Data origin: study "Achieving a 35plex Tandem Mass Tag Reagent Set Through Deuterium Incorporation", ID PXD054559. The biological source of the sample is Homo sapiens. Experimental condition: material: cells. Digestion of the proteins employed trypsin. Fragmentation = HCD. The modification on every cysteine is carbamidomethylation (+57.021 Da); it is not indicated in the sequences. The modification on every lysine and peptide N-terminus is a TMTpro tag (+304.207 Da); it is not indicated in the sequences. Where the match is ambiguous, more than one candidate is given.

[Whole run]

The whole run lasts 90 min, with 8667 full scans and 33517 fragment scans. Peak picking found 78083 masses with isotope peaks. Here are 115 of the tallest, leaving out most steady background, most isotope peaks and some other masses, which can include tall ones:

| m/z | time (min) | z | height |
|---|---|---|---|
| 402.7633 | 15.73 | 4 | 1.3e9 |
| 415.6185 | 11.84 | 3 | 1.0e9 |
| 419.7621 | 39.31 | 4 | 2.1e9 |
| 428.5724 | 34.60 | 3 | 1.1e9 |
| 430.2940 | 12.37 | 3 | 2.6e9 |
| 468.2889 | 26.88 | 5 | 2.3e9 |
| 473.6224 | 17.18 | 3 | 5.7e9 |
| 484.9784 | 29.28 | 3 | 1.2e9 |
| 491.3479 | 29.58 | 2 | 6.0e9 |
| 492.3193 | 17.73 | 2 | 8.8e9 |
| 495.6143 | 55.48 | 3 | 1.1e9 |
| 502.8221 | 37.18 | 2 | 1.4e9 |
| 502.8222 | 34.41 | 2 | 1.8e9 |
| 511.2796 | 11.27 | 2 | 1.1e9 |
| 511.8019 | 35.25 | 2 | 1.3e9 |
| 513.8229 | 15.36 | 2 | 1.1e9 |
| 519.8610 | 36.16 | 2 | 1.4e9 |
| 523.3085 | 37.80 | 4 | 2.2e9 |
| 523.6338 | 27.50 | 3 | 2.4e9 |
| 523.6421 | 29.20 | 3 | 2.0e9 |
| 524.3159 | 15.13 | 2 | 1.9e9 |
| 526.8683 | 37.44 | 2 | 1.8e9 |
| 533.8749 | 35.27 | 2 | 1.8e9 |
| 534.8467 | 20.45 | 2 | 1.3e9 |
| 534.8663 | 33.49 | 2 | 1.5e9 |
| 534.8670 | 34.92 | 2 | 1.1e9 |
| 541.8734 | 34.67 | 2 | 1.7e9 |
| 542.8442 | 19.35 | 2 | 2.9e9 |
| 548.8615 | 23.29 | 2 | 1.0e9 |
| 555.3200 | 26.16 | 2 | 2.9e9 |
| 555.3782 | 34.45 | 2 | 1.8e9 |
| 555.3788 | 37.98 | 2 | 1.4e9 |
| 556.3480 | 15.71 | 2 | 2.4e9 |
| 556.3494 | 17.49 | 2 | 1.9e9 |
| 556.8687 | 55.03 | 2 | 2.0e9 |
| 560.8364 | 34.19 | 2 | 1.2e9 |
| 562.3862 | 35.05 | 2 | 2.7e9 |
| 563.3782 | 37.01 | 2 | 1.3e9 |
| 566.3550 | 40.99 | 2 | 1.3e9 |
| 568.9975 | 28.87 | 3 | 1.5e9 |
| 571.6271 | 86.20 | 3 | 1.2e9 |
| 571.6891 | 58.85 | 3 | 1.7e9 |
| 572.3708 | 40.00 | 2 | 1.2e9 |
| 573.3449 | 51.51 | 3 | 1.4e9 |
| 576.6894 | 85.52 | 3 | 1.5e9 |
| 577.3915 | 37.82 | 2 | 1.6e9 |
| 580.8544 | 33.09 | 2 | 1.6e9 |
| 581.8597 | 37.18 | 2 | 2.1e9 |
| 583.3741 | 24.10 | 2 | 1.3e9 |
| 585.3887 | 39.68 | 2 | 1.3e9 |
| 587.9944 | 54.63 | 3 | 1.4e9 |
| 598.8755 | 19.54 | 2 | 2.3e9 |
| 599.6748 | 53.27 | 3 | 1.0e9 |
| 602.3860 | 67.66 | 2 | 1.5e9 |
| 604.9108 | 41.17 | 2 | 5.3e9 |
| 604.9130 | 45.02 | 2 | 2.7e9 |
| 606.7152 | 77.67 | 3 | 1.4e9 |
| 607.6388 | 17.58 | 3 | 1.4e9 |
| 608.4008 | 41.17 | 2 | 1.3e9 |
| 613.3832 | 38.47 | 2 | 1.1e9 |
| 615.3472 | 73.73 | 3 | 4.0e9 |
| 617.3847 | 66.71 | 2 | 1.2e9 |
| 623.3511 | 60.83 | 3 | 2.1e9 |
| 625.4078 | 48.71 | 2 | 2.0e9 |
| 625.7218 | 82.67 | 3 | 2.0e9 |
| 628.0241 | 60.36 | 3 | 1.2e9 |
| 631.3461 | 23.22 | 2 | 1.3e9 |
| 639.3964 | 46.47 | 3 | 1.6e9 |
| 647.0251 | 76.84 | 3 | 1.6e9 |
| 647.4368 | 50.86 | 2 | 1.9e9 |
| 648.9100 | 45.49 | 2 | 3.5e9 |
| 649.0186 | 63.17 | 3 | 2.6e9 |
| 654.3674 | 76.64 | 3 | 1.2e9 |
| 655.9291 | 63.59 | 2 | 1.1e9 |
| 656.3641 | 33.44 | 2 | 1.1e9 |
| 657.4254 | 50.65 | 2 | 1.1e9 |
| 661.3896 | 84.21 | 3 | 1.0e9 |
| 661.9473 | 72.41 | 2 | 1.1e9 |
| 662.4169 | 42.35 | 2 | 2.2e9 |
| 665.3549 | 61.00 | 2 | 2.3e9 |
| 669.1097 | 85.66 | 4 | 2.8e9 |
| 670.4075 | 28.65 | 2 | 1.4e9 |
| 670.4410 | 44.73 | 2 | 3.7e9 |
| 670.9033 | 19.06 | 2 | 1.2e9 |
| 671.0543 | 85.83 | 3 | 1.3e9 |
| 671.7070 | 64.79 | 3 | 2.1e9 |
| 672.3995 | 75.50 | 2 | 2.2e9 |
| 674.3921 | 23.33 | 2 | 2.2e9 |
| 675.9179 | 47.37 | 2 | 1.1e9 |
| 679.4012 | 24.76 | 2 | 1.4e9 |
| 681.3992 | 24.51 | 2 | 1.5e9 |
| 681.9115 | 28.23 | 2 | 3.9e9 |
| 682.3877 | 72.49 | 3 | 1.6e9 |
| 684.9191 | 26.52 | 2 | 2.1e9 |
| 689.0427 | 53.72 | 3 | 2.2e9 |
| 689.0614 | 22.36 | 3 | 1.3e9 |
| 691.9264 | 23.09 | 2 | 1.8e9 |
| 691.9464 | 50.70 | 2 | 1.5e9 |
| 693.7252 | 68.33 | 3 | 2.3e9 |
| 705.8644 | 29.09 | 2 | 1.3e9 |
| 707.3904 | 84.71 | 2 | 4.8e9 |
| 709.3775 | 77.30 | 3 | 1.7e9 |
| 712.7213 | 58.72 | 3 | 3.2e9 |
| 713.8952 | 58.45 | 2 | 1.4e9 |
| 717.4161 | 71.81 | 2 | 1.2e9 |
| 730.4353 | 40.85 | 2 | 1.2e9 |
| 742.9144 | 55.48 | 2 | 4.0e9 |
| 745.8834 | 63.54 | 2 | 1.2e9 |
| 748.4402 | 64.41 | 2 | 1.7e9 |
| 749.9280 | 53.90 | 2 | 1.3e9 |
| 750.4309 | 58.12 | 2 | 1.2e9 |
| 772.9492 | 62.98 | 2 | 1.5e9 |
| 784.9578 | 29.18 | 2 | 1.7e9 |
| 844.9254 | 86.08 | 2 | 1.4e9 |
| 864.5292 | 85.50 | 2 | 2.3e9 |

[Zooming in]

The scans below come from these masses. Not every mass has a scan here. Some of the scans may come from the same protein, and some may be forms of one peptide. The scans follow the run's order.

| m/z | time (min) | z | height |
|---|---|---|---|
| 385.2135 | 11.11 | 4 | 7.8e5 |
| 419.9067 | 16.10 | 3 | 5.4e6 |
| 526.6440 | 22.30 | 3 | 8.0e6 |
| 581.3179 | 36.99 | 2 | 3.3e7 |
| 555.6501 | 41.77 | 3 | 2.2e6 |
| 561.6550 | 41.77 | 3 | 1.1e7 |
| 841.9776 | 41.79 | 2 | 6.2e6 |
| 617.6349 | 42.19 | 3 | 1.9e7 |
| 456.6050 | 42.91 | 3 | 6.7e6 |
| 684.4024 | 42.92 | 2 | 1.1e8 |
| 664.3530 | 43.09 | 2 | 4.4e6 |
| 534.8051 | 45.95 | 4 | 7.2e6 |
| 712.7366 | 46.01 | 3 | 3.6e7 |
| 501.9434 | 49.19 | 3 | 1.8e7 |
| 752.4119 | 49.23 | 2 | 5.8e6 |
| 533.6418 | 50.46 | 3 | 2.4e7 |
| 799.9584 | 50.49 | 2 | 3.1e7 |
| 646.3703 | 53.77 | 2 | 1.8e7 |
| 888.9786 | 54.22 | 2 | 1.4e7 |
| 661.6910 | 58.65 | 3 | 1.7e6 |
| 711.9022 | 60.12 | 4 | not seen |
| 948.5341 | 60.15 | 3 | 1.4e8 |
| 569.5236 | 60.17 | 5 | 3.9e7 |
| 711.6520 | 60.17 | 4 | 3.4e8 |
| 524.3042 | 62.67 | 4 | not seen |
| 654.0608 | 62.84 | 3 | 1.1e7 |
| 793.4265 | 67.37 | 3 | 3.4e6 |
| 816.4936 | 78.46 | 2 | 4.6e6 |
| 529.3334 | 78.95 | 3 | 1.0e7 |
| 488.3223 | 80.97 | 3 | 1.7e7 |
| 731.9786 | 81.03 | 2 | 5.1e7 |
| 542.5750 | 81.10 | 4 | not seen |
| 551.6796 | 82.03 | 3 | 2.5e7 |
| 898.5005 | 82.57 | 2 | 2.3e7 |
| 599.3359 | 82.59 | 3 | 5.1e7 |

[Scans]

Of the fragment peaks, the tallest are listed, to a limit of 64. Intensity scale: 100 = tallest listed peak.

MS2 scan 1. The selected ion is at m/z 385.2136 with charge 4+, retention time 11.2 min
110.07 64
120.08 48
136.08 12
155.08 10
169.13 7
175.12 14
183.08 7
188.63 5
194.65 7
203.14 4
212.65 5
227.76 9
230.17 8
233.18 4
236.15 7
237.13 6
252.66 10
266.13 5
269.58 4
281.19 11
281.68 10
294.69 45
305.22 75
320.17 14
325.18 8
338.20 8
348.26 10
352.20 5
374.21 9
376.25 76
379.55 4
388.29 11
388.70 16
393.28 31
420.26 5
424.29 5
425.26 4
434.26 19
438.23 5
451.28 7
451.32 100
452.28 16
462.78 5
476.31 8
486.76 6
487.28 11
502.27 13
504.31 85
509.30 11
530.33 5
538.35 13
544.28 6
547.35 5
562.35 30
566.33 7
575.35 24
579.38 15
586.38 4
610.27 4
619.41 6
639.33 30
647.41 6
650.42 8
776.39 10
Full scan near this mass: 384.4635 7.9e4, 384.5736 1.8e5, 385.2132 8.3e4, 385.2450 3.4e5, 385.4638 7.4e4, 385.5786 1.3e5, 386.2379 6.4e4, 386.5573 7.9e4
Putative peptide: FGGPVHHQAQR
Estimated confidence: secure
Source protein: ELAV-like protein 1 (ELAVL1, Q15717)
Matched peaks:
- 175.12: y1
- 374.21: y3
- 502.27: y4
- 639.33: y5
- 320.17: y5 2+
- 776.39: y6
- 388.70: y6 2+
- 438.23: y7 2+
- 486.76: y8 2+
- 452.28: b1
- 509.30: b2
- 566.33: b3
- 424.29: a1
- 110.07: H immonium
- 120.08: F immonium
- 305.22: cleaved tag

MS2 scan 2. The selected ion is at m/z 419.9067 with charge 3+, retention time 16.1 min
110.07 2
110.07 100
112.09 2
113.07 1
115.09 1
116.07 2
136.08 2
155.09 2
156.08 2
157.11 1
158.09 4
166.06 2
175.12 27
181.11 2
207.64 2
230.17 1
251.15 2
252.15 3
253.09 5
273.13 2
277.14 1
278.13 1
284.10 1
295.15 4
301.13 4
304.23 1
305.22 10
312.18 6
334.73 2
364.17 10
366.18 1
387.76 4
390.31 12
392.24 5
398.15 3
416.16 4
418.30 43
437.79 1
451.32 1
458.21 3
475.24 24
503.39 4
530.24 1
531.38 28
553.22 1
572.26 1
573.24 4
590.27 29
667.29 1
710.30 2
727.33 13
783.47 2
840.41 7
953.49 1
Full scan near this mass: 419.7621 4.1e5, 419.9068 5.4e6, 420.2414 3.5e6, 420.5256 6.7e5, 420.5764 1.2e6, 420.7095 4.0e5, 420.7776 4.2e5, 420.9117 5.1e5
Putative peptide: LLHDYHR
Estimated confidence: secure
Source protein: TBC1 domain family member 4 (TBC1D4, O60343) (or a close relative)
Matched peaks:
- 175.12: y1
- 312.18: y2
- 475.24: y3
- 590.27: y4
- 727.33: y5
- 364.17: y5 2+
- 840.41: y6
- 418.30: b1
- 531.38: b2
- 334.73: b3 2+
- 783.47: b4
- 392.24: b4 2+
- 157.11: y1-H2O
- 158.09: y1-NH3
- 295.15: y2-NH3
- 458.21: y3-NH3
- 572.26: y4-H2O
- 573.24: y4-NH3
- 710.30: y5-NH3
- 390.31: a1
- 503.39: a2
- 251.15: internal LH
- 253.09: internal HD
- 273.13: internal YH-CO
- 301.13: internal YH
- 366.18: internal LHD
- 416.16: internal HDY
- 553.22: internal HDYH
- 110.07: H immonium
- 112.09: R-NH3 immonium
- 136.08: Y immonium
- 305.22: cleaved tag

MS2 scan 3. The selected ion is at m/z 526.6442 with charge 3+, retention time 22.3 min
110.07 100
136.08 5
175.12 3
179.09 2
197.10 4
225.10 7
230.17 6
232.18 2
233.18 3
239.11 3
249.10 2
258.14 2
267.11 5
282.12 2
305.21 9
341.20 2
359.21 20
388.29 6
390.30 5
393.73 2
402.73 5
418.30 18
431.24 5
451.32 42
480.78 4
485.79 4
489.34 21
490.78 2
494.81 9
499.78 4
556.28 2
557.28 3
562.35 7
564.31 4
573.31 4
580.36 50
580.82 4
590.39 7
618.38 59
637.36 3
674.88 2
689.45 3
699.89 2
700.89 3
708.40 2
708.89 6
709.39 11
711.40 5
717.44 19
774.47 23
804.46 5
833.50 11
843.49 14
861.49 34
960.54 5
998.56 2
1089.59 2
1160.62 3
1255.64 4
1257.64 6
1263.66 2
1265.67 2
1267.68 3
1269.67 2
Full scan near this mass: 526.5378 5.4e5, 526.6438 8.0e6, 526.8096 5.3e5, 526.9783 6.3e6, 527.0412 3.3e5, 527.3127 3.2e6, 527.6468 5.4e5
Putative peptide: LAEVGSHEK
Estimated confidence: secure
Source protein: Membrane-associated tyrosine- and threonine-specific cdc2-inhibitory kinase (PKMYT1, Q99640)
Matched peaks:
- 451.32: y1
- 580.36: y2
- 359.21: y3 2+
- 804.46: y4
- 402.73: y4 2+
- 431.24: y5 2+
- 960.54: y6
- 480.78: y6 2+
- 1089.59: y7
- 1160.62: y8
- 580.82: y8 2+
- 418.30: b1
- 489.34: b2
- 618.38: b3
- 774.47: b5
- 861.49: b6
- 998.56: b7
- 499.78: b7 2+
- 564.31: b8 2+
- 562.35: y2-H2O
- 393.73: y4-H2O 2+
- 843.49: b6-H2O
- 490.78: b7-H2O 2+
- 390.30: a1
- 590.39: a3
- 833.50: a6
- 197.10: internal SH-CO
- 225.10: internal SH
- 239.11: internal HE-CO
- 249.10: internal HE-H2O
- 267.11: internal HE
- 282.12: internal GSH
- 110.07: H immonium
- 305.21: cleaved tag

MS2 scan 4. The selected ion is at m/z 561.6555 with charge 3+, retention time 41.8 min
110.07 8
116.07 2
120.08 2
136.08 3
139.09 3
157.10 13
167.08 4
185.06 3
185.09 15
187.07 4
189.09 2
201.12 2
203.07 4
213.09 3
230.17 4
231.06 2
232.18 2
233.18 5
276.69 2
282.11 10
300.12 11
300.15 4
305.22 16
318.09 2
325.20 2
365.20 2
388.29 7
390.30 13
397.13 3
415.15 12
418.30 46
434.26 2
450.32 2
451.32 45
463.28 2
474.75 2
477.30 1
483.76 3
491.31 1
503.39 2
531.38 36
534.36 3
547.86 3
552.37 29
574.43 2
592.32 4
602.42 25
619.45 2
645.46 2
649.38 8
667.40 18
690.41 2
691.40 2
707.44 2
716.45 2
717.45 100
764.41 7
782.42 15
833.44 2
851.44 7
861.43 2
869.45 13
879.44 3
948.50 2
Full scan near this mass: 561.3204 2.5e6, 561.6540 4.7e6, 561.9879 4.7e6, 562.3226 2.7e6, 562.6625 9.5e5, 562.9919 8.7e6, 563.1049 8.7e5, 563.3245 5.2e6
Putative peptide: ILADPSDDTK
Estimated confidence: secure
Source protein: Epiplakin (EPPK1, P58107)
Matched peaks:
- 451.32: y1
- 552.37: y2
- 276.69: y2 2+
- 667.40: y3
- 782.42: y4
- 869.45: y5
- 483.76: y6 2+
- 418.30: b1
- 531.38: b2
- 602.42: b3
- 717.45: b4
- 534.36: y2-H2O
- 649.38: y3-H2O
- 325.20: y3-H2O 2+
- 764.41: y4-H2O
- 851.44: y5-H2O
- 948.50: y6-H2O
- 474.75: y6-H2O 2+
- 390.30: a1
- 503.39: a2
- 574.43: a3
- 157.10: internal PS-CO
- 167.08: internal PS-H2O
- 185.06: internal SD-H2O
- 185.09: internal PS
- 187.07: internal AD
- 203.07: internal SD
- 213.09: internal DP
- 231.06: internal DD
- 282.11: internal DPS-H2O
- 300.12: internal DPS
- 300.15: internal LAD
- 318.09: internal SDD
- 415.15: internal DPSD
- 305.22: cleaved tag

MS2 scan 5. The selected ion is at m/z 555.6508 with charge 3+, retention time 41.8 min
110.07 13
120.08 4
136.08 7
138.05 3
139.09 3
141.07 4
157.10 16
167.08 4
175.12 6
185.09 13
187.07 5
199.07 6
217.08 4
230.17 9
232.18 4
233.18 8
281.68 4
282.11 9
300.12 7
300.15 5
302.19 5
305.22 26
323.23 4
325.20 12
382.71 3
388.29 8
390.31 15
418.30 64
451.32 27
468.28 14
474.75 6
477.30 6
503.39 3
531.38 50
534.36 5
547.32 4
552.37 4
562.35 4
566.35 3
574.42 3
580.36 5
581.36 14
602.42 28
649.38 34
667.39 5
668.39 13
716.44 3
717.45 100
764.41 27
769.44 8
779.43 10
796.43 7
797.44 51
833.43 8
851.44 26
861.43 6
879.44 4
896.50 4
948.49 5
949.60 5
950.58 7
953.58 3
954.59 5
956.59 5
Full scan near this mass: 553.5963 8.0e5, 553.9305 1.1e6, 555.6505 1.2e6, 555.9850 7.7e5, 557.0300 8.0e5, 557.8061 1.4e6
Putative peptide: no reliable match

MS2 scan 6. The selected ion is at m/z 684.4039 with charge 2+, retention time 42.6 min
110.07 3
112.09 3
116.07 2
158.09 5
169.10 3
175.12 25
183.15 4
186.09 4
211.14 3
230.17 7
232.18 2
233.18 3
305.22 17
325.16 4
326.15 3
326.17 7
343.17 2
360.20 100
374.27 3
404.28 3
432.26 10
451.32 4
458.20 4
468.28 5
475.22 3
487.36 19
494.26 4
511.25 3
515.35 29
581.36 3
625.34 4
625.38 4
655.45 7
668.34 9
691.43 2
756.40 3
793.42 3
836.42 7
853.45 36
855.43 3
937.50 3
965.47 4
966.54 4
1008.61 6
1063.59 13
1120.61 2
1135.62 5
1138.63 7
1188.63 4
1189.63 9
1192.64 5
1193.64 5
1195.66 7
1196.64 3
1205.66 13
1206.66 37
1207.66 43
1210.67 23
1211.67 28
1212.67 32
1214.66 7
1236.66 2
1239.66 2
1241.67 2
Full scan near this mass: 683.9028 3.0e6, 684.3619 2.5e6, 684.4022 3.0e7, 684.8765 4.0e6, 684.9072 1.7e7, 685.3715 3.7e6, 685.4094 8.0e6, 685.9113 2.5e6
Putative peptide: PLPAPLDGQR
Estimated confidence: secure
Source protein: U4/U6 small nuclear ribonucleoprotein Prp31 (PRPF31, Q8WWY3)
Matched peaks:
- 175.12: y1
- 360.20: y3
- 475.22: y4
- 756.40: y7
- 853.45: y8
- 966.54: y9
- 515.35: b2
- 1008.61: b7
- 158.09: y1-NH3
- 343.17: y3-NH3
- 458.20: y4-NH3
- 668.34: y6-NH3
- 836.42: y8-NH3
- 374.27: a1
- 487.36: a2
- 169.10: internal PA
- 183.15: internal LP-CO
- 186.09: internal GQ
- 211.14: internal LP
- 326.17: internal PLD
- 494.26: internal PAPLD
- 511.25: internal PLDGQ
- 112.09: R-NH3 immonium
- 305.22: cleaved tag

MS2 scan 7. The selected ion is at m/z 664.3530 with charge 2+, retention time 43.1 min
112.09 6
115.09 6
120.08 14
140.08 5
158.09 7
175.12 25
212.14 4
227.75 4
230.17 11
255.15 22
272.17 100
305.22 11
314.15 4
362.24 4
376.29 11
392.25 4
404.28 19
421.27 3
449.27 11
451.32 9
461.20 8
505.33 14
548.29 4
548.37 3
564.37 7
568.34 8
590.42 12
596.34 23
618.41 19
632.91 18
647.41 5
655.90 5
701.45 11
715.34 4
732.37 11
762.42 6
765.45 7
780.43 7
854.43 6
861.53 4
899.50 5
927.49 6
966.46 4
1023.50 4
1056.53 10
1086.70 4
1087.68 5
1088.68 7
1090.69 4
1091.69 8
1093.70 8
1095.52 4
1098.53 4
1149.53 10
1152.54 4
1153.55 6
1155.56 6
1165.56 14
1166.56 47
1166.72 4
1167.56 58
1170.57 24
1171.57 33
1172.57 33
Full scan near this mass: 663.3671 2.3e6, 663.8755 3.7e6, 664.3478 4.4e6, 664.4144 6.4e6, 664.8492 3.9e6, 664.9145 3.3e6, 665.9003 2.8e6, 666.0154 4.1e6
Putative peptide: GSFPSFEPR
Estimated confidence: secure
Source protein: Membrane-associated tyrosine- and threonine-specific cdc2-inhibitory kinase (PKMYT1, Q99640)
Matched peaks:
- 175.12: y1
- 272.17: y2
- 548.29: y4
- 732.37: y6
- 966.46: y8
- 362.24: b1
- 449.27: b2
- 596.34: b3
- 780.43: b5
- 927.49: b6
- 1056.53: b7
- 158.09: y1-NH3
- 255.15: y2-NH3
- 715.34: y6-NH3
- 762.42: b5-H2O
- 421.27: a2
- 568.34: a3
- 461.20: internal PSFE
- 112.09: R-NH3 immonium
- 120.08: F immonium
- 305.22: cleaved tag

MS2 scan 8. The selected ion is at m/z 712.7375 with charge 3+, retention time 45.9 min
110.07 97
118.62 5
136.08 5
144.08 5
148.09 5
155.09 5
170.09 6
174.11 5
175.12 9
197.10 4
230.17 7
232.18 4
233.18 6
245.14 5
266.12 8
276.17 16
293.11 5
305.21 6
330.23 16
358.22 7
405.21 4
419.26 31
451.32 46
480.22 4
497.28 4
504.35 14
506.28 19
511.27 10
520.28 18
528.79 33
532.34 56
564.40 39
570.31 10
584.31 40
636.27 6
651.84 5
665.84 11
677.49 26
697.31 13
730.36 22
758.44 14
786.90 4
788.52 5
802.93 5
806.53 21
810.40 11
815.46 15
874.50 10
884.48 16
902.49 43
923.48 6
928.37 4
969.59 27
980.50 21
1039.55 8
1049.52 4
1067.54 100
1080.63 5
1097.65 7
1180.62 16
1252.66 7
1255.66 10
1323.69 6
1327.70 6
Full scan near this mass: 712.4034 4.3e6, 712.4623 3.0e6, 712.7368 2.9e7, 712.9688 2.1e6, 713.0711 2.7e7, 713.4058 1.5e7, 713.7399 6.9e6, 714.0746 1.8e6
Putative peptide: NIPEGSHQYELLK
Estimated confidence: secure
Source protein: MOB kinase activator 1A (MOB1A, Q9H8S9) (or a close relative)
Matched peaks:
- 451.32: y1
- 564.40: y2
- 677.49: y3
- 806.53: y4
- 969.59: y5
- 1097.65: y6
- 802.93: y11 2+
- 419.26: b1
- 532.34: b2
- 758.44: b4
- 815.46: b5
- 902.49: b6
- 1039.55: b7
- 520.28: b7 2+
- 584.31: b8 2+
- 665.84: b9 2+
- 730.36: b10 2+
- 786.90: b11 2+
- 788.52: y4-H2O
- 1080.63: y6-NH3
- 884.48: b6-H2O
- 511.27: b7-H2O 2+
- 504.35: a2
- 874.50: a6
- 266.12: internal HQ
- 293.11: internal YE
- 636.27: internal PEGSHQ
- 110.07: H immonium
- 136.08: Y immonium
- 305.21: cleaved tag

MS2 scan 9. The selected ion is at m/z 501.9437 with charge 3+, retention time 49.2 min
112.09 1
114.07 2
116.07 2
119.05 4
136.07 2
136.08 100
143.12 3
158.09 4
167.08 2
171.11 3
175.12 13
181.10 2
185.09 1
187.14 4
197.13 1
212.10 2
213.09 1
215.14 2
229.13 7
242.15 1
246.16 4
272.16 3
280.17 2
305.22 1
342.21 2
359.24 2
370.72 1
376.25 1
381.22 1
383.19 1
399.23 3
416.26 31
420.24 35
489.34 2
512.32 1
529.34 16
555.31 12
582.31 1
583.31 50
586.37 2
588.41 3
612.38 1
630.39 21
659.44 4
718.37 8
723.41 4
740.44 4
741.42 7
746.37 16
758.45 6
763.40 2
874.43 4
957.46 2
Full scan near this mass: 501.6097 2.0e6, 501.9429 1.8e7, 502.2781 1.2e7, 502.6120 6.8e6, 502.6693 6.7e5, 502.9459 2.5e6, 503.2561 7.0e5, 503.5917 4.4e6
Putative peptide: DYYQTLGLAR
Estimated confidence: secure
Source protein: DnaJ homolog subfamily B member 1 (DNAJB1, P25685)
Matched peaks:
- 175.12: y1
- 246.16: y2
- 359.24: y3
- 416.26: y4
- 529.34: y5
- 630.39: y6
- 758.45: y7
- 420.24: b1
- 583.31: b2
- 746.37: b3
- 874.43: b4
- 158.09: y1-NH3
- 229.13: y2-NH3
- 342.21: y3-NH3
- 399.23: y4-NH3
- 512.32: y5-NH3
- 612.38: y6-H2O
- 740.44: y7-H2O
- 741.42: y7-NH3
- 370.72: y7-H2O 2+
- 957.46: b5-H2O
- 555.31: a2
- 718.37: a3
- 143.12: internal LG-CO
- 171.11: internal LG
- 187.14: internal TL-CO
- 197.13: internal TL-H2O
- 215.14: internal TL
- 242.15: internal GLA
- 272.16: internal TLG
- 112.09: R-NH3 immonium
- 136.08: Y immonium
- 305.22: cleaved tag

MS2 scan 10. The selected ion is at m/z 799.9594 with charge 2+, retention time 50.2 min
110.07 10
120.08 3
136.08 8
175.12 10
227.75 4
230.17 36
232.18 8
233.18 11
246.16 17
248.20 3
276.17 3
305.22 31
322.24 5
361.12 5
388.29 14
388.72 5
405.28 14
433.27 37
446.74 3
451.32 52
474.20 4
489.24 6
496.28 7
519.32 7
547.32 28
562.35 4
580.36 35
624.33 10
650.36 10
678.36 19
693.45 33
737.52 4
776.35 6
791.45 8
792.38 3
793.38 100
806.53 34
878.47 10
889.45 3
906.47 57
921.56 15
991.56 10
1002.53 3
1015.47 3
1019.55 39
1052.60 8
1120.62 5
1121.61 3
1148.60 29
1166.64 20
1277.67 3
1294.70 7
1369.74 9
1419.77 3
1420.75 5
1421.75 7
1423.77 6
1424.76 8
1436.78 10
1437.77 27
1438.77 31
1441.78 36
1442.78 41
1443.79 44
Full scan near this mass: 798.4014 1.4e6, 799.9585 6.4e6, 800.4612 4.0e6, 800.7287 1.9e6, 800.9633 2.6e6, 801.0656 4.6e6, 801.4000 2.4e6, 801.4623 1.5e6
Putative peptide: QNMDLLEK
Estimated confidence: secure
Source protein: TBC1 domain family member 4 (TBC1D4, O60343)
Matched peaks:
- 451.32: y1
- 580.36: y2
- 693.45: y3
- 806.53: y4
- 921.56: y5
- 1052.60: y6
- 1166.64: y7
- 433.27: b1
- 547.32: b2
- 678.36: b3
- 793.38: b4
- 906.47: b5
- 1019.55: b6
- 1148.60: b7
- 562.35: y2-H2O
- 776.35: b4-NH3
- 889.45: b5-NH3
- 1002.53: b6-NH3
- 405.28: a1
- 519.32: a2
- 650.36: a3
- 878.47: a5
- 991.56: a6
- 791.45: p-NH3 2+
- 361.12: internal NMD
- 474.20: internal NMDL
- 305.22: cleaved tag

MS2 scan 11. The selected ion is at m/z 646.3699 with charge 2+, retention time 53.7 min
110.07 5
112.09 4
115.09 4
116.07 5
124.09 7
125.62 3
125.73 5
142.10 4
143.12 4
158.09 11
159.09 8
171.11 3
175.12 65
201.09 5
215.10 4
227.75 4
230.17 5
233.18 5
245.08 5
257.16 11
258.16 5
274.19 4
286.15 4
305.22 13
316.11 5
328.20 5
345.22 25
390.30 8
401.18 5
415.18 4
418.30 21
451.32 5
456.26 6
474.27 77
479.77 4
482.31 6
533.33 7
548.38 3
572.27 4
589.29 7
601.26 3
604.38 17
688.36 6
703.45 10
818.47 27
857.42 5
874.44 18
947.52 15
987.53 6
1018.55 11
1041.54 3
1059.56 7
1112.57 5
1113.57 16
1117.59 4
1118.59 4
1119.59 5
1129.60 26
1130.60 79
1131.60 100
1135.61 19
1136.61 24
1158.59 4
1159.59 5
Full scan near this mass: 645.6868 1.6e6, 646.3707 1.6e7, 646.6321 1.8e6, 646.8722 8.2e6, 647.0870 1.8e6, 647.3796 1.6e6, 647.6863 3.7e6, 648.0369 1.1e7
Putative peptide: LWVDEAVR
Estimated confidence: secure
Source protein: Epiplakin (EPPK1, P58107)
Matched peaks:
- 175.12: y1
- 274.19: y2
- 345.22: y3
- 474.27: y4
- 589.29: y5
- 688.36: y6
- 874.44: y7
- 418.30: b1
- 604.38: b2
- 703.45: b3
- 818.47: b4
- 947.52: b5
- 1018.55: b6
- 158.09: y1-NH3
- 257.16: y2-NH3
- 328.20: y3-NH3
- 456.26: y4-H2O
- 572.27: y5-NH3
- 857.42: y7-NH3
- 390.30: a1
- 143.12: internal AV-CO
- 171.11: internal AV
- 201.09: internal EA
- 215.10: internal VD
- 245.08: internal DE
- 258.16: internal WV-CO
- 286.15: internal WV
- 316.11: internal DEA
- 401.18: internal WVD
- 415.18: internal VDEA
- 112.09: R-NH3 immonium
- 159.09: W immonium
- 305.22: cleaved tag

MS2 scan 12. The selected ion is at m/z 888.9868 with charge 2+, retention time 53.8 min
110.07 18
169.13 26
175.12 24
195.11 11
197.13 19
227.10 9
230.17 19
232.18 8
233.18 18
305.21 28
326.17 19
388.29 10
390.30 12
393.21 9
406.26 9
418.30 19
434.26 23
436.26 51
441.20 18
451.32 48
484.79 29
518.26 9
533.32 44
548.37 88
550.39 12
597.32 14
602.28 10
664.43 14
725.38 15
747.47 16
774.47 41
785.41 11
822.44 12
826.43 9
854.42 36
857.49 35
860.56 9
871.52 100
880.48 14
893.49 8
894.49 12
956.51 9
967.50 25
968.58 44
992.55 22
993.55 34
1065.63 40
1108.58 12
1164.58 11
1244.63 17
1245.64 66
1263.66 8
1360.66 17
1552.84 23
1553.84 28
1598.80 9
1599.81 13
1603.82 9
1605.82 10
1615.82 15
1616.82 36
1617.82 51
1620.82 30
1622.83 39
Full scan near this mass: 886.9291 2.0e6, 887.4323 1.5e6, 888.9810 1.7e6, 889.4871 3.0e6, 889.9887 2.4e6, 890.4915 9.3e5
Putative peptide: LDHDVAAAVSGVYR
Estimated confidence: probable
Source protein: Biogenesis of lysosome-related organelles complex 1 subunit 3 (BLOC1S3, Q6QNY0)
Matched peaks:
- 175.12: y1
- 822.44: y8
- 893.49: y9
- 992.55: y10
- 1244.63: y12
- 418.30: b1
- 533.32: b2
- 785.41: b4
- 390.30: a1
- 880.48: p-NH3 2+
- 110.07: H immonium
- 305.21: cleaved tag

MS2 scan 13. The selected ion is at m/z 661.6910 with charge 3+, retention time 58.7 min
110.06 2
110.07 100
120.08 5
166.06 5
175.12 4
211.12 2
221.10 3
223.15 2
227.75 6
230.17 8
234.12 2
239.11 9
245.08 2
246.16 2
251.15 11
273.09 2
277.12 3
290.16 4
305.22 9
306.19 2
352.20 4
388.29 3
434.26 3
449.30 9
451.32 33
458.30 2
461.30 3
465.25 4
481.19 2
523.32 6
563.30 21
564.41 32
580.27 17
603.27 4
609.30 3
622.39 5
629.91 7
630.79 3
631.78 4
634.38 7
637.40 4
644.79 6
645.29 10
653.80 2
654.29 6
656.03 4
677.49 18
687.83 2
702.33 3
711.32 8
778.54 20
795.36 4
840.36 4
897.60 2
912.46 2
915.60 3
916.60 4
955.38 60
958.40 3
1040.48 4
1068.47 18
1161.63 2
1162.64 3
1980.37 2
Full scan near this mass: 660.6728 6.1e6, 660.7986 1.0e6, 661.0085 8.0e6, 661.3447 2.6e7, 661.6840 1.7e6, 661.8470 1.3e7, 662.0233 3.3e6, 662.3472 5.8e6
Putative peptide: CDMEDIHTLLK
Estimated confidence: secure
Source protein: TBC1 domain family member 4 (TBC1D4, O60343)
Matched peaks:
- 451.32: y1
- 564.41: y2
- 677.49: y3
- 778.54: y4
- 915.60: y5
- 458.30: y5 2+
- 465.25: b1
- 580.27: b2
- 711.32: b3
- 840.36: b4
- 955.38: b5
- 1068.47: b6
- 603.27: b7 2+
- 653.80: b8 2+
- 897.60: y5-H2O
- 449.30: y5-H2O 2+
- 644.79: b8-H2O 2+
- 1040.48: a6
- 211.12: internal HT-CO
- 221.10: internal HT-H2O
- 223.15: internal IH-CO
- 239.11: internal HT
- 245.08: internal ED
- 251.15: internal IH
- 352.20: internal IHT
- 110.07: H immonium
- 305.22: cleaved tag
- 916.60: y5 M+1

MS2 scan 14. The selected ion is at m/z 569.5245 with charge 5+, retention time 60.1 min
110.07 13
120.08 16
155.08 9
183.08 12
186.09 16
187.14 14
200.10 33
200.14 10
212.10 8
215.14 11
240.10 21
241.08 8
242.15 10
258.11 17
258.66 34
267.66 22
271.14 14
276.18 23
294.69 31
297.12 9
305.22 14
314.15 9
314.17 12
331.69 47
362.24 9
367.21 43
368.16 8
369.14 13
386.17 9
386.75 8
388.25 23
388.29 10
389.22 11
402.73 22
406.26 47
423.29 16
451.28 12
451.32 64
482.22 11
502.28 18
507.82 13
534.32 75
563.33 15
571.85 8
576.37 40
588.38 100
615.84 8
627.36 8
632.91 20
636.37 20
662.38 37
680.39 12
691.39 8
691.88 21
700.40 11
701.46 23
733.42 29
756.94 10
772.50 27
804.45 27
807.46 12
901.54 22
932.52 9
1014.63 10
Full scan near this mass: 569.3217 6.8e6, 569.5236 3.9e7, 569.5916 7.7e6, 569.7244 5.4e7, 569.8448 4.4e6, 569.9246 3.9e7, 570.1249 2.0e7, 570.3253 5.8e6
Putative peptide: TQQAAQANITLQEQIEAIHK
Estimated confidence: secure
Source protein: Splicing factor 3A subunit 1 (SF3A1, Q15459)
Matched peaks:
- 451.32: y1
- 588.38: y2
- 294.69: y2 2+
- 701.46: y3
- 772.50: y4
- 386.75: y4 2+
- 901.54: y5
- 451.28: y5 2+
- 1014.63: y6
- 507.82: y6 2+
- 571.85: y7 2+
- 636.37: y8 2+
- 700.40: y9 2+
- 756.94: y10 2+
- 807.46: y11 2+
- 406.26: b1
- 534.32: b2
- 662.38: b3
- 733.42: b4
- 804.45: b5
- 932.52: b6
- 563.33: y7-NH3 2+
- 627.36: y8-H2O 2+
- 691.39: y9-H2O 2+
- 691.88: y9-NH3 2+
- 186.09: internal AN
- 187.14: internal IT-CO
- 200.10: internal QA
- 215.14: internal IT
- 240.10: internal QE-H2O
- 242.15: internal LQ
- 258.11: internal QE
- 271.14: internal QAA
- 314.15: internal QAN
- 314.17: internal IEA
- 368.16: internal QEQ-H2O
- 386.17: internal QEQ
- 110.07: H immonium
- 305.22: cleaved tag

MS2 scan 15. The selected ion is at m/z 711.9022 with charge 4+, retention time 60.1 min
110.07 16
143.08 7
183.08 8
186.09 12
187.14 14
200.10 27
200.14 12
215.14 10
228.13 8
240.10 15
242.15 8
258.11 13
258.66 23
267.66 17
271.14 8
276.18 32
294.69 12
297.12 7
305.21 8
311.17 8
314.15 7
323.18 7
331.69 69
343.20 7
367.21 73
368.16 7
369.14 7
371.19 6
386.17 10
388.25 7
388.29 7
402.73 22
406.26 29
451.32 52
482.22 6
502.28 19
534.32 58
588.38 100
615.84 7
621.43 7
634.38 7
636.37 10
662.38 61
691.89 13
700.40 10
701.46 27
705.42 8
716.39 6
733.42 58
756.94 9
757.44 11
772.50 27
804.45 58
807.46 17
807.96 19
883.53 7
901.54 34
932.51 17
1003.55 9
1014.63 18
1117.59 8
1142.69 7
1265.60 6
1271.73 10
Putative peptide: TQQAAQANITLQEQIEAIHK at M+1
Estimated confidence: probable
Source protein: Splicing factor 3A subunit 1 (SF3A1, Q15459)
Matched peaks:
- 451.32: y1
- 588.38: y2
- 294.69: y2 2+
- 701.46: y3
- 772.50: y4
- 901.54: y5
- 1014.63: y6
- 1142.69: y7
- 1271.73: y8
- 636.37: y8 2+
- 700.40: y9 2+
- 756.94: y10 2+
- 807.46: y11 2+
- 406.26: b1
- 534.32: b2
- 662.38: b3
- 733.42: b4
- 804.45: b5
- 932.51: b6
- 1003.55: b7
- 1117.59: b8
- 883.53: y5-H2O
- 691.89: y9-NH3 2+
- 716.39: b4-NH3
- 634.38: a3
- 705.42: a4
- 143.08: internal AA
- 186.09: internal AN
- 187.14: internal IT-CO
- 200.10: internal QA
- 200.14: internal NI-CO
- 215.14: internal IT
- 228.13: internal NI
- 240.10: internal QE-H2O
- 242.15: internal LQ
- 258.11: internal QE
- 271.14: internal QAA
- 314.15: internal QAN
- 343.20: internal TLQ
- 368.16: internal QEQ-H2O
- 371.19: internal LQE
- 386.17: internal QEQ
- 110.07: H immonium
- 305.21: cleaved tag
- 757.44: y10 2+ M+1
- 807.96: y11 2+ M+1

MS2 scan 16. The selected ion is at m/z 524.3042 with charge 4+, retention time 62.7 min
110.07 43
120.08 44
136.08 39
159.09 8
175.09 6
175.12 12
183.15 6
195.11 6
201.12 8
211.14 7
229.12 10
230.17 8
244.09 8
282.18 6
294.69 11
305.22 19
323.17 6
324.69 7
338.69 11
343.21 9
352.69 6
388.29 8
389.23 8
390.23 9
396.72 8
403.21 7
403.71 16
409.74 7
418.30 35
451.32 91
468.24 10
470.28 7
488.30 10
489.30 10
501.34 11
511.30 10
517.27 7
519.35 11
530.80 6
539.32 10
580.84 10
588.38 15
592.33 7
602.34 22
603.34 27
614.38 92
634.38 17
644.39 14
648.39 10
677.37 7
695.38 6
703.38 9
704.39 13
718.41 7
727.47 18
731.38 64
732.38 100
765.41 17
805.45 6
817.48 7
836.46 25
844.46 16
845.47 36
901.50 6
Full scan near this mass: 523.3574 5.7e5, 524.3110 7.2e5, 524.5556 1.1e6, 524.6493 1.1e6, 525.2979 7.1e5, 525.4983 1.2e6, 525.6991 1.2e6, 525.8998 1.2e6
Putative peptide: ITESSLVEITEHK
Estimated confidence: secure
Source protein: Protein SCAF11 (SCAF11, Q99590)
Matched peaks:
- 451.32: y1
- 588.38: y2
- 294.69: y2 2+
- 409.74: y4 2+
- 530.80: y6 2+
- 418.30: b1
- 519.35: b2
- 648.39: b3
- 501.34: b2-H2O
- 110.07: H immonium
- 305.22: cleaved tag

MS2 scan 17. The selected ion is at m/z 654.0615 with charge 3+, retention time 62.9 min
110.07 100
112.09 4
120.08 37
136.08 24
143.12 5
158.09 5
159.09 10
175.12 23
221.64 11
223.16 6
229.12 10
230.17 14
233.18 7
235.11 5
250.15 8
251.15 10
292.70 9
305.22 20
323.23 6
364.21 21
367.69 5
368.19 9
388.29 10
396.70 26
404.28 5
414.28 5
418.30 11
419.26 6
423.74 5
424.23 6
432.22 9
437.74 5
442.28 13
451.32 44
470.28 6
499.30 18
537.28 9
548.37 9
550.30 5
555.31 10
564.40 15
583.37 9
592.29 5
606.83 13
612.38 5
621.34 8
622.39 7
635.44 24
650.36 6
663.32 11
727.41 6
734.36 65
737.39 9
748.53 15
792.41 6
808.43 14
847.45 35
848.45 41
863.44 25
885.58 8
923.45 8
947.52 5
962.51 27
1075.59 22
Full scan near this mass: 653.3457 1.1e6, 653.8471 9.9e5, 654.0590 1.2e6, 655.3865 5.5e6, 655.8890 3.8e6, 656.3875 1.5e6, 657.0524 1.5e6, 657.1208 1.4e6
Putative peptide: NMANGAVIHLALK
Estimated confidence: secure
Source protein: Splicing factor 3A subunit 1 (SF3A1, Q15459)
Matched peaks:
- 451.32: y1
- 564.40: y2
- 635.44: y3
- 748.53: y4
- 885.58: y5
- 419.26: b1
- 550.30: b2
- 621.34: b3
- 792.41: b5
- 863.44: b6
- 962.51: b7
- 1075.59: b8
- 606.83: b9 2+
- 110.07: H immonium
- 305.22: cleaved tag

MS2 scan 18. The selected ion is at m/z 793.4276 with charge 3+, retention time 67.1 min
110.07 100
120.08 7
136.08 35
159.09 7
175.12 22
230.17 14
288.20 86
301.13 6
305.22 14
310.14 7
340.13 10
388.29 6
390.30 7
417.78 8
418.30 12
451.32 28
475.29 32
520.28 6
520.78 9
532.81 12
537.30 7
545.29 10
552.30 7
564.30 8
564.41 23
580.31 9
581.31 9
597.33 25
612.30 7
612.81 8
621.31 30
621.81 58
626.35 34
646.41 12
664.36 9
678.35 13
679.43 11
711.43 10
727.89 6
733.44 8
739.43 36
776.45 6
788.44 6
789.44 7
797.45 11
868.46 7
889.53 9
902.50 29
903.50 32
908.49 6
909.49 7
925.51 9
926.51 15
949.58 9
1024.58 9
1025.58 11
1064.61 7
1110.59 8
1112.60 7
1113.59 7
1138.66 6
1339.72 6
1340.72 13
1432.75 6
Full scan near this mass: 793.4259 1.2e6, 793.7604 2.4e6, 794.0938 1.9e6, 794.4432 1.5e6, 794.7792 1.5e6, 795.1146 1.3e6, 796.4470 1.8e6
Putative peptide: TGYIYHSDIVQSLPPDLR
Estimated confidence: secure
Source protein: U4/U6 small nuclear ribonucleoprotein Prp31 (PRPF31, Q8WWY3)
Matched peaks:
- 175.12: y1
- 288.20: y2
- 597.33: y5
- 797.45: y7
- 925.51: y8
- 1024.58: y9
- 1339.72: y12
- 626.35: b3
- 739.43: b4
- 902.50: b5
- 520.28: b6 2+
- 621.31: b8 2+
- 580.31: y5-NH3
- 908.49: y8-NH3
- 868.46: y15-NH3 2+
- 612.30: b8-H2O 2+
- 711.43: a4
- 301.13: internal YH
- 310.14: internal PPD
- 340.13: internal HSD
- 110.07: H immonium
- 136.08: Y immonium
- 305.22: cleaved tag
- 612.81: b8-H2O 2+ M+1
- 903.50: b5 M+1
- 909.49: y8-NH3 M+1

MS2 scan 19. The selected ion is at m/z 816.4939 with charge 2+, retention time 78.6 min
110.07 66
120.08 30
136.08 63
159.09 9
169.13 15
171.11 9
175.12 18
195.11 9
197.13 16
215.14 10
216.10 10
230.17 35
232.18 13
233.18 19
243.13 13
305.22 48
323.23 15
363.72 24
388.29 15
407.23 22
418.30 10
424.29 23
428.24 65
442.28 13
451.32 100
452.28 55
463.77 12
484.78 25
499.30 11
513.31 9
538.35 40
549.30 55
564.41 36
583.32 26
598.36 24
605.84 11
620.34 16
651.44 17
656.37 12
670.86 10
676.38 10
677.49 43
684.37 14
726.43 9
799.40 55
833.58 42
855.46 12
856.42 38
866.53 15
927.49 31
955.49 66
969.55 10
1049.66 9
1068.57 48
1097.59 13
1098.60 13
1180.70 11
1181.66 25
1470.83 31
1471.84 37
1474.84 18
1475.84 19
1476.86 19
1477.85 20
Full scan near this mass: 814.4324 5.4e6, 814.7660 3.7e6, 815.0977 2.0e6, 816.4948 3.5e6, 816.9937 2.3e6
Putative peptide: FMTDGVLLK
Estimated confidence: probable
Source protein: Probable ATP-dependent RNA helicase DHX37 (DHX37, Q8IY37)
Matched peaks:
- 451.32: y1
- 564.41: y2
- 677.49: y3
- 833.58: y5
- 1049.66: y7
- 1180.70: y8
- 452.28: b1
- 583.32: b2
- 684.37: b3
- 799.40: b4
- 856.42: b5
- 955.49: b6
- 1068.57: b7
- 1181.66: b8
- 424.29: a1
- 927.49: a6
- 120.08: F immonium
- 305.22: cleaved tag

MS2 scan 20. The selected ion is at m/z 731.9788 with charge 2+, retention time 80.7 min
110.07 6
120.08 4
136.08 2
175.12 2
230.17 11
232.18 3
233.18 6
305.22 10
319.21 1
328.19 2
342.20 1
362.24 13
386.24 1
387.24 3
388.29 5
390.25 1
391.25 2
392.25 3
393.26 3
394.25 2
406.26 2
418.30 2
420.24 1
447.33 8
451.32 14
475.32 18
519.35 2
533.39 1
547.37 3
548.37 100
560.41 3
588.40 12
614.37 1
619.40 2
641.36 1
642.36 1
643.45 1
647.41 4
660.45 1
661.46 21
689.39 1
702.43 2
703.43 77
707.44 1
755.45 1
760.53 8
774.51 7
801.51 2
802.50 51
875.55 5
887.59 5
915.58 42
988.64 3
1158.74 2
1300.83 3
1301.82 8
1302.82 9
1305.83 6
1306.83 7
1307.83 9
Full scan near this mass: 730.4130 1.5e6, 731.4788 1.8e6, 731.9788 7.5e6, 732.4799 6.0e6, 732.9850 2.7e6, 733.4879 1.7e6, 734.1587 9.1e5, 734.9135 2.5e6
Putative peptide: GLLDVLPK
Estimated confidence: secure
Source protein: E3 ubiquitin-protein ligase UBR5 (UBR5, O95071)
Matched peaks:
- 451.32: y1
- 548.37: y2
- 661.46: y3
- 760.53: y4
- 875.55: y5
- 988.64: y6
- 362.24: b1
- 475.32: b2
- 588.40: b3
- 703.43: b4
- 802.50: b5
- 915.58: b6
- 643.45: y3-H2O
- 447.33: a2
- 560.41: a3
- 774.51: a5
- 887.59: a6
- 328.19: internal LDV
- 342.20: internal LLD
- 305.22: cleaved tag

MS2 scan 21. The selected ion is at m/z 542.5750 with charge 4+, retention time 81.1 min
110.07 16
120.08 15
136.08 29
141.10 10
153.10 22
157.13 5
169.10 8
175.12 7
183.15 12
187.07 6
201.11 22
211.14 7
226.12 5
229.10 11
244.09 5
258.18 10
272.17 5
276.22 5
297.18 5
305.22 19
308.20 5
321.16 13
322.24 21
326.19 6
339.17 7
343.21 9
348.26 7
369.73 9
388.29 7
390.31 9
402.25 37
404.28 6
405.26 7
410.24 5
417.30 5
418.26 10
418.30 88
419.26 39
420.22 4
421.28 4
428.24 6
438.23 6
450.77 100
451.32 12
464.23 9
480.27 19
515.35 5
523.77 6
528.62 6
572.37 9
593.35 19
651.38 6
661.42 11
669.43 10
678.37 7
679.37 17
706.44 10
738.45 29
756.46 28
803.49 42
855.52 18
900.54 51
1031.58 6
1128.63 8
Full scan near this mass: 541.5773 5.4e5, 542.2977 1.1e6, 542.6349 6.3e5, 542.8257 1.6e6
Putative peptide: LPPGSVIAPMPPIIHAPR
Estimated confidence: secure
Source protein: Splicing factor 3A subunit 1 (SF3A1, Q15459)
Matched peaks:
- 175.12: y1
- 272.17: y2
- 343.21: y3
- 480.27: y4
- 593.35: y5
- 297.18: y5 2+
- 706.44: y6
- 803.49: y7
- 402.25: y7 2+
- 900.54: y8
- 450.77: y8 2+
- 1031.58: y9
- 1128.63: y10
- 418.30: b1
- 515.35: b2
- 669.43: b4
- 756.46: b5
- 855.52: b6
- 738.45: b5-H2O
- 390.31: a1
- 141.10: internal AP-CO
- 169.10: internal AP
- 183.15: internal PI-CO
- 201.11: internal PM-CO
- 211.14: internal PI
- 229.10: internal PM
- 308.20: internal PPI
- 339.17: internal PPGS
- 421.28: internal PPII
- 438.23: internal PPGSV
- 110.07: H immonium
- 305.22: cleaved tag

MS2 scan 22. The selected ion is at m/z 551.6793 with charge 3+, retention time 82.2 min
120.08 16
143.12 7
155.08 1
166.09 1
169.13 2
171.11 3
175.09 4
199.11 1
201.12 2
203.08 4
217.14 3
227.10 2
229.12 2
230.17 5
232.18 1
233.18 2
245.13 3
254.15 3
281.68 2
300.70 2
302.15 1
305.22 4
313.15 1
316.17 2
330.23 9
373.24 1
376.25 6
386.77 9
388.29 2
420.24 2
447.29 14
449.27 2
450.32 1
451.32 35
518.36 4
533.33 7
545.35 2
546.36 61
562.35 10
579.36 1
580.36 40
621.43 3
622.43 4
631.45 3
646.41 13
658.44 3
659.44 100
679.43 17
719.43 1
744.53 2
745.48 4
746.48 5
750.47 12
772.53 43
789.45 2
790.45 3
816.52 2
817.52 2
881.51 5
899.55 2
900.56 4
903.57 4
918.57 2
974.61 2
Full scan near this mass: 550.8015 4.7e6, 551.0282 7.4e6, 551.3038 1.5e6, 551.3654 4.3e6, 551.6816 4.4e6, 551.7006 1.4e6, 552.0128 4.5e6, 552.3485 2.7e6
Putative peptide: AAVIIMAVEK
Estimated confidence: secure
Source protein: E3 ubiquitin-protein ligase UBR5 (UBR5, O95071)
Matched peaks:
- 451.32: y1
- 580.36: y2
- 679.43: y3
- 750.47: y4
- 881.51: y5
- 376.25: b1
- 447.29: b2
- 546.36: b3
- 659.44: b4
- 772.53: b5
- 903.57: b6
- 974.61: b7
- 562.35: y2-H2O
- 281.68: y2-H2O 2+
- 518.36: a3
- 631.45: a4
- 744.53: a5
- 143.12: internal AV-CO
- 171.11: internal AV
- 175.09: internal MA-CO
- 201.12: internal VE-CO
- 203.08: internal MA
- 217.14: internal IM-CO
- 229.12: internal VE
- 245.13: internal IM
- 302.15: internal MAV
- 316.17: internal IMA
- 305.22: cleaved tag

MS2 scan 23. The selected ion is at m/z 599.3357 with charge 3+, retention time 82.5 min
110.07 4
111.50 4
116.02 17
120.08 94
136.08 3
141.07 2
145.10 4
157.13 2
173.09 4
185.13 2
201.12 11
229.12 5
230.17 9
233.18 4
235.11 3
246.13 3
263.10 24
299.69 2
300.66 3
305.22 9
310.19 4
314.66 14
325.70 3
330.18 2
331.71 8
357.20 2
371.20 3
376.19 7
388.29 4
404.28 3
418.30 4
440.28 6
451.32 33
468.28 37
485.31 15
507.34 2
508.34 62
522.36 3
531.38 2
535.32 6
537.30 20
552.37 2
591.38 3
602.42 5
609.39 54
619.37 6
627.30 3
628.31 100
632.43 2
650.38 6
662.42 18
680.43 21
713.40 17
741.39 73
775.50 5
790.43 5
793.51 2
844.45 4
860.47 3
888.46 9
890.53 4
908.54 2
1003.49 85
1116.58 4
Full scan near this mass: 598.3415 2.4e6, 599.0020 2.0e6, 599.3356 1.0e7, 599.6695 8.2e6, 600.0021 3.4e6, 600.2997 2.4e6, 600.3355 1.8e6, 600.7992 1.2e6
Putative peptide: YCIFDLATGK
Estimated confidence: secure
Source protein: E3 ubiquitin-protein ligase UBR5 (UBR5, O95071)
Matched peaks:
- 451.32: y1
- 508.34: y2
- 609.39: y3
- 680.43: y4
- 793.51: y5
- 908.54: y6
- 468.28: b1
- 628.31: b2
- 741.39: b3
- 888.46: b4
- 1003.49: b5
- 1116.58: b6
- 591.38: y3-H2O
- 662.42: y4-H2O
- 331.71: y4-H2O 2+
- 775.50: y5-H2O
- 890.53: y6-H2O
- 440.28: a1
- 713.40: a3
- 860.47: a4
- 145.10: internal AT-CO
- 157.13: internal LA-CO
- 173.09: internal AT
- 185.13: internal LA
- 201.12: internal DL-CO
- 229.12: internal DL
- 235.11: internal FD-CO
- 263.10: internal FD
- 376.19: internal IFD
- 120.08: F immonium
- 136.08: Y immonium
- 305.22: cleaved tag

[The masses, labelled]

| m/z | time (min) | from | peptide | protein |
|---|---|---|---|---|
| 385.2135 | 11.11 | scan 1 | FGGPVHHQAQR | ELAVL1 |
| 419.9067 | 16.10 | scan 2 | LLHDYHR | TBC1D4 (or a close relative) |
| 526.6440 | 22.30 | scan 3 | LAEVGSHEK | PKMYT1 |
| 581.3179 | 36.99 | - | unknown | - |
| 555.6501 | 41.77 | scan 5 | unknown | - |
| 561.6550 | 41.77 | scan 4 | ILADPSDDTK | EPPK1 |
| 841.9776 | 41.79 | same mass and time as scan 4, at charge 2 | ILADPSDDTK | EPPK1 |
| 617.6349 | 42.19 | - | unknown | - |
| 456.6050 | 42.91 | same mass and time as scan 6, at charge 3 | PLPAPLDGQR | PRPF31 |
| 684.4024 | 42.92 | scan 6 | PLPAPLDGQR | PRPF31 |
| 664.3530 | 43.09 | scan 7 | GSFPSFEPR | PKMYT1 |
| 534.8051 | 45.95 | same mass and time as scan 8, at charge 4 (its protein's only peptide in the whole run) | NIPEGSHQYELLK | MOB1A (or a close relative) (rests on one peptide) |
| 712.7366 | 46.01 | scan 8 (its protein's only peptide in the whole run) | NIPEGSHQYELLK | MOB1A (or a close relative) (rests on one peptide) |
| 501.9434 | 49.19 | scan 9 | DYYQTLGLAR | DNAJB1 |
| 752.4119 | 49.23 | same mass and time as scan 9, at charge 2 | DYYQTLGLAR | DNAJB1 |
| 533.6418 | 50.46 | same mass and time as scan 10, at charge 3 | QNMDLLEK | TBC1D4 |
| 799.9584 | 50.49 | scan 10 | QNMDLLEK | TBC1D4 |
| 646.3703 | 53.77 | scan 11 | LWVDEAVR | EPPK1 |
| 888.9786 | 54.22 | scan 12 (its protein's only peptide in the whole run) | LDHDVAAAVSGVYR | BLOC1S3 (rests on one peptide) |
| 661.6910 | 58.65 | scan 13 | CDMEDIHTLLK | TBC1D4 |
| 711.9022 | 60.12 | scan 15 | TQQAAQANITLQEQIEAIHK at M+1 | SF3A1 |
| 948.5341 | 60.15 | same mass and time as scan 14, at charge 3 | TQQAAQANITLQEQIEAIHK | SF3A1 |
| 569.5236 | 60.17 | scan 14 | TQQAAQANITLQEQIEAIHK | SF3A1 |
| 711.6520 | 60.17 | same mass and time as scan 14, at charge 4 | TQQAAQANITLQEQIEAIHK | SF3A1 |
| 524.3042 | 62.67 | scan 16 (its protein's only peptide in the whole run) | ITESSLVEITEHK | SCAF11 (rests on one peptide) |
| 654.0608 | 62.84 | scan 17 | NMANGAVIHLALK | SF3A1 |
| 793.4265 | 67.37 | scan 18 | TGYIYHSDIVQSLPPDLR | PRPF31 |
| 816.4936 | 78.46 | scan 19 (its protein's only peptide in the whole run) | FMTDGVLLK | DHX37 (rests on one peptide) |
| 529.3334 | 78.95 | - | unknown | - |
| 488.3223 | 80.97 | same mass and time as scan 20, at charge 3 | GLLDVLPK | UBR5 |
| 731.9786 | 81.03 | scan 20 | GLLDVLPK | UBR5 |
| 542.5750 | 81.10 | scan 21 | LPPGSVIAPMPPIIHAPR | SF3A1 |
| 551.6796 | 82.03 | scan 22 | AAVIIMAVEK | UBR5 |
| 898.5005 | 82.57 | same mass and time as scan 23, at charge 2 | YCIFDLATGK | UBR5 |
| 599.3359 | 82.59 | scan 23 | YCIFDLATGK | UBR5 |

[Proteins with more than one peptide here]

- Scans 2, 10 and 13: 3 peptides of TBC1 domain family member 4 (TBC1D4, O60343). These scans cover residues 906-916, 1061-1067 and 1212-1219 of its 1298 residues. 1 of the peptides could also come from a close relative.
- Scans 3 and 7: 2 peptides of Membrane-associated tyrosine- and threonine-specific cdc2-inhibitory kinase (PKMYT1, Q99640). These scans cover residues 155-163 and 478-486 of its 499 residues.
- Scans 4 and 11: 2 peptides of Epiplakin (EPPK1, P58107). These scans cover residues 337-344 and 1717-1726 of its 5088 residues.
- Scans 6 and 18: 2 peptides of U4/U6 small nuclear ribonucleoprotein Prp31 (PRPF31, Q8WWY3). These scans cover residues 271-288 and 342-351 of its 499 residues.
- Scans 14, 15, 17 and 21: 3 peptides of Splicing factor 3A subunit 1 (SF3A1, Q15459). These scans cover residues 512-531, 608-625 and 774-786 of its 793 residues.
- Scans 20, 22 and 23: 3 peptides of E3 ubiquitin-protein ligase UBR5 (UBR5, O95071). These scans cover residues 768-777, 864-873 and 2657-2664 of its 2799 residues.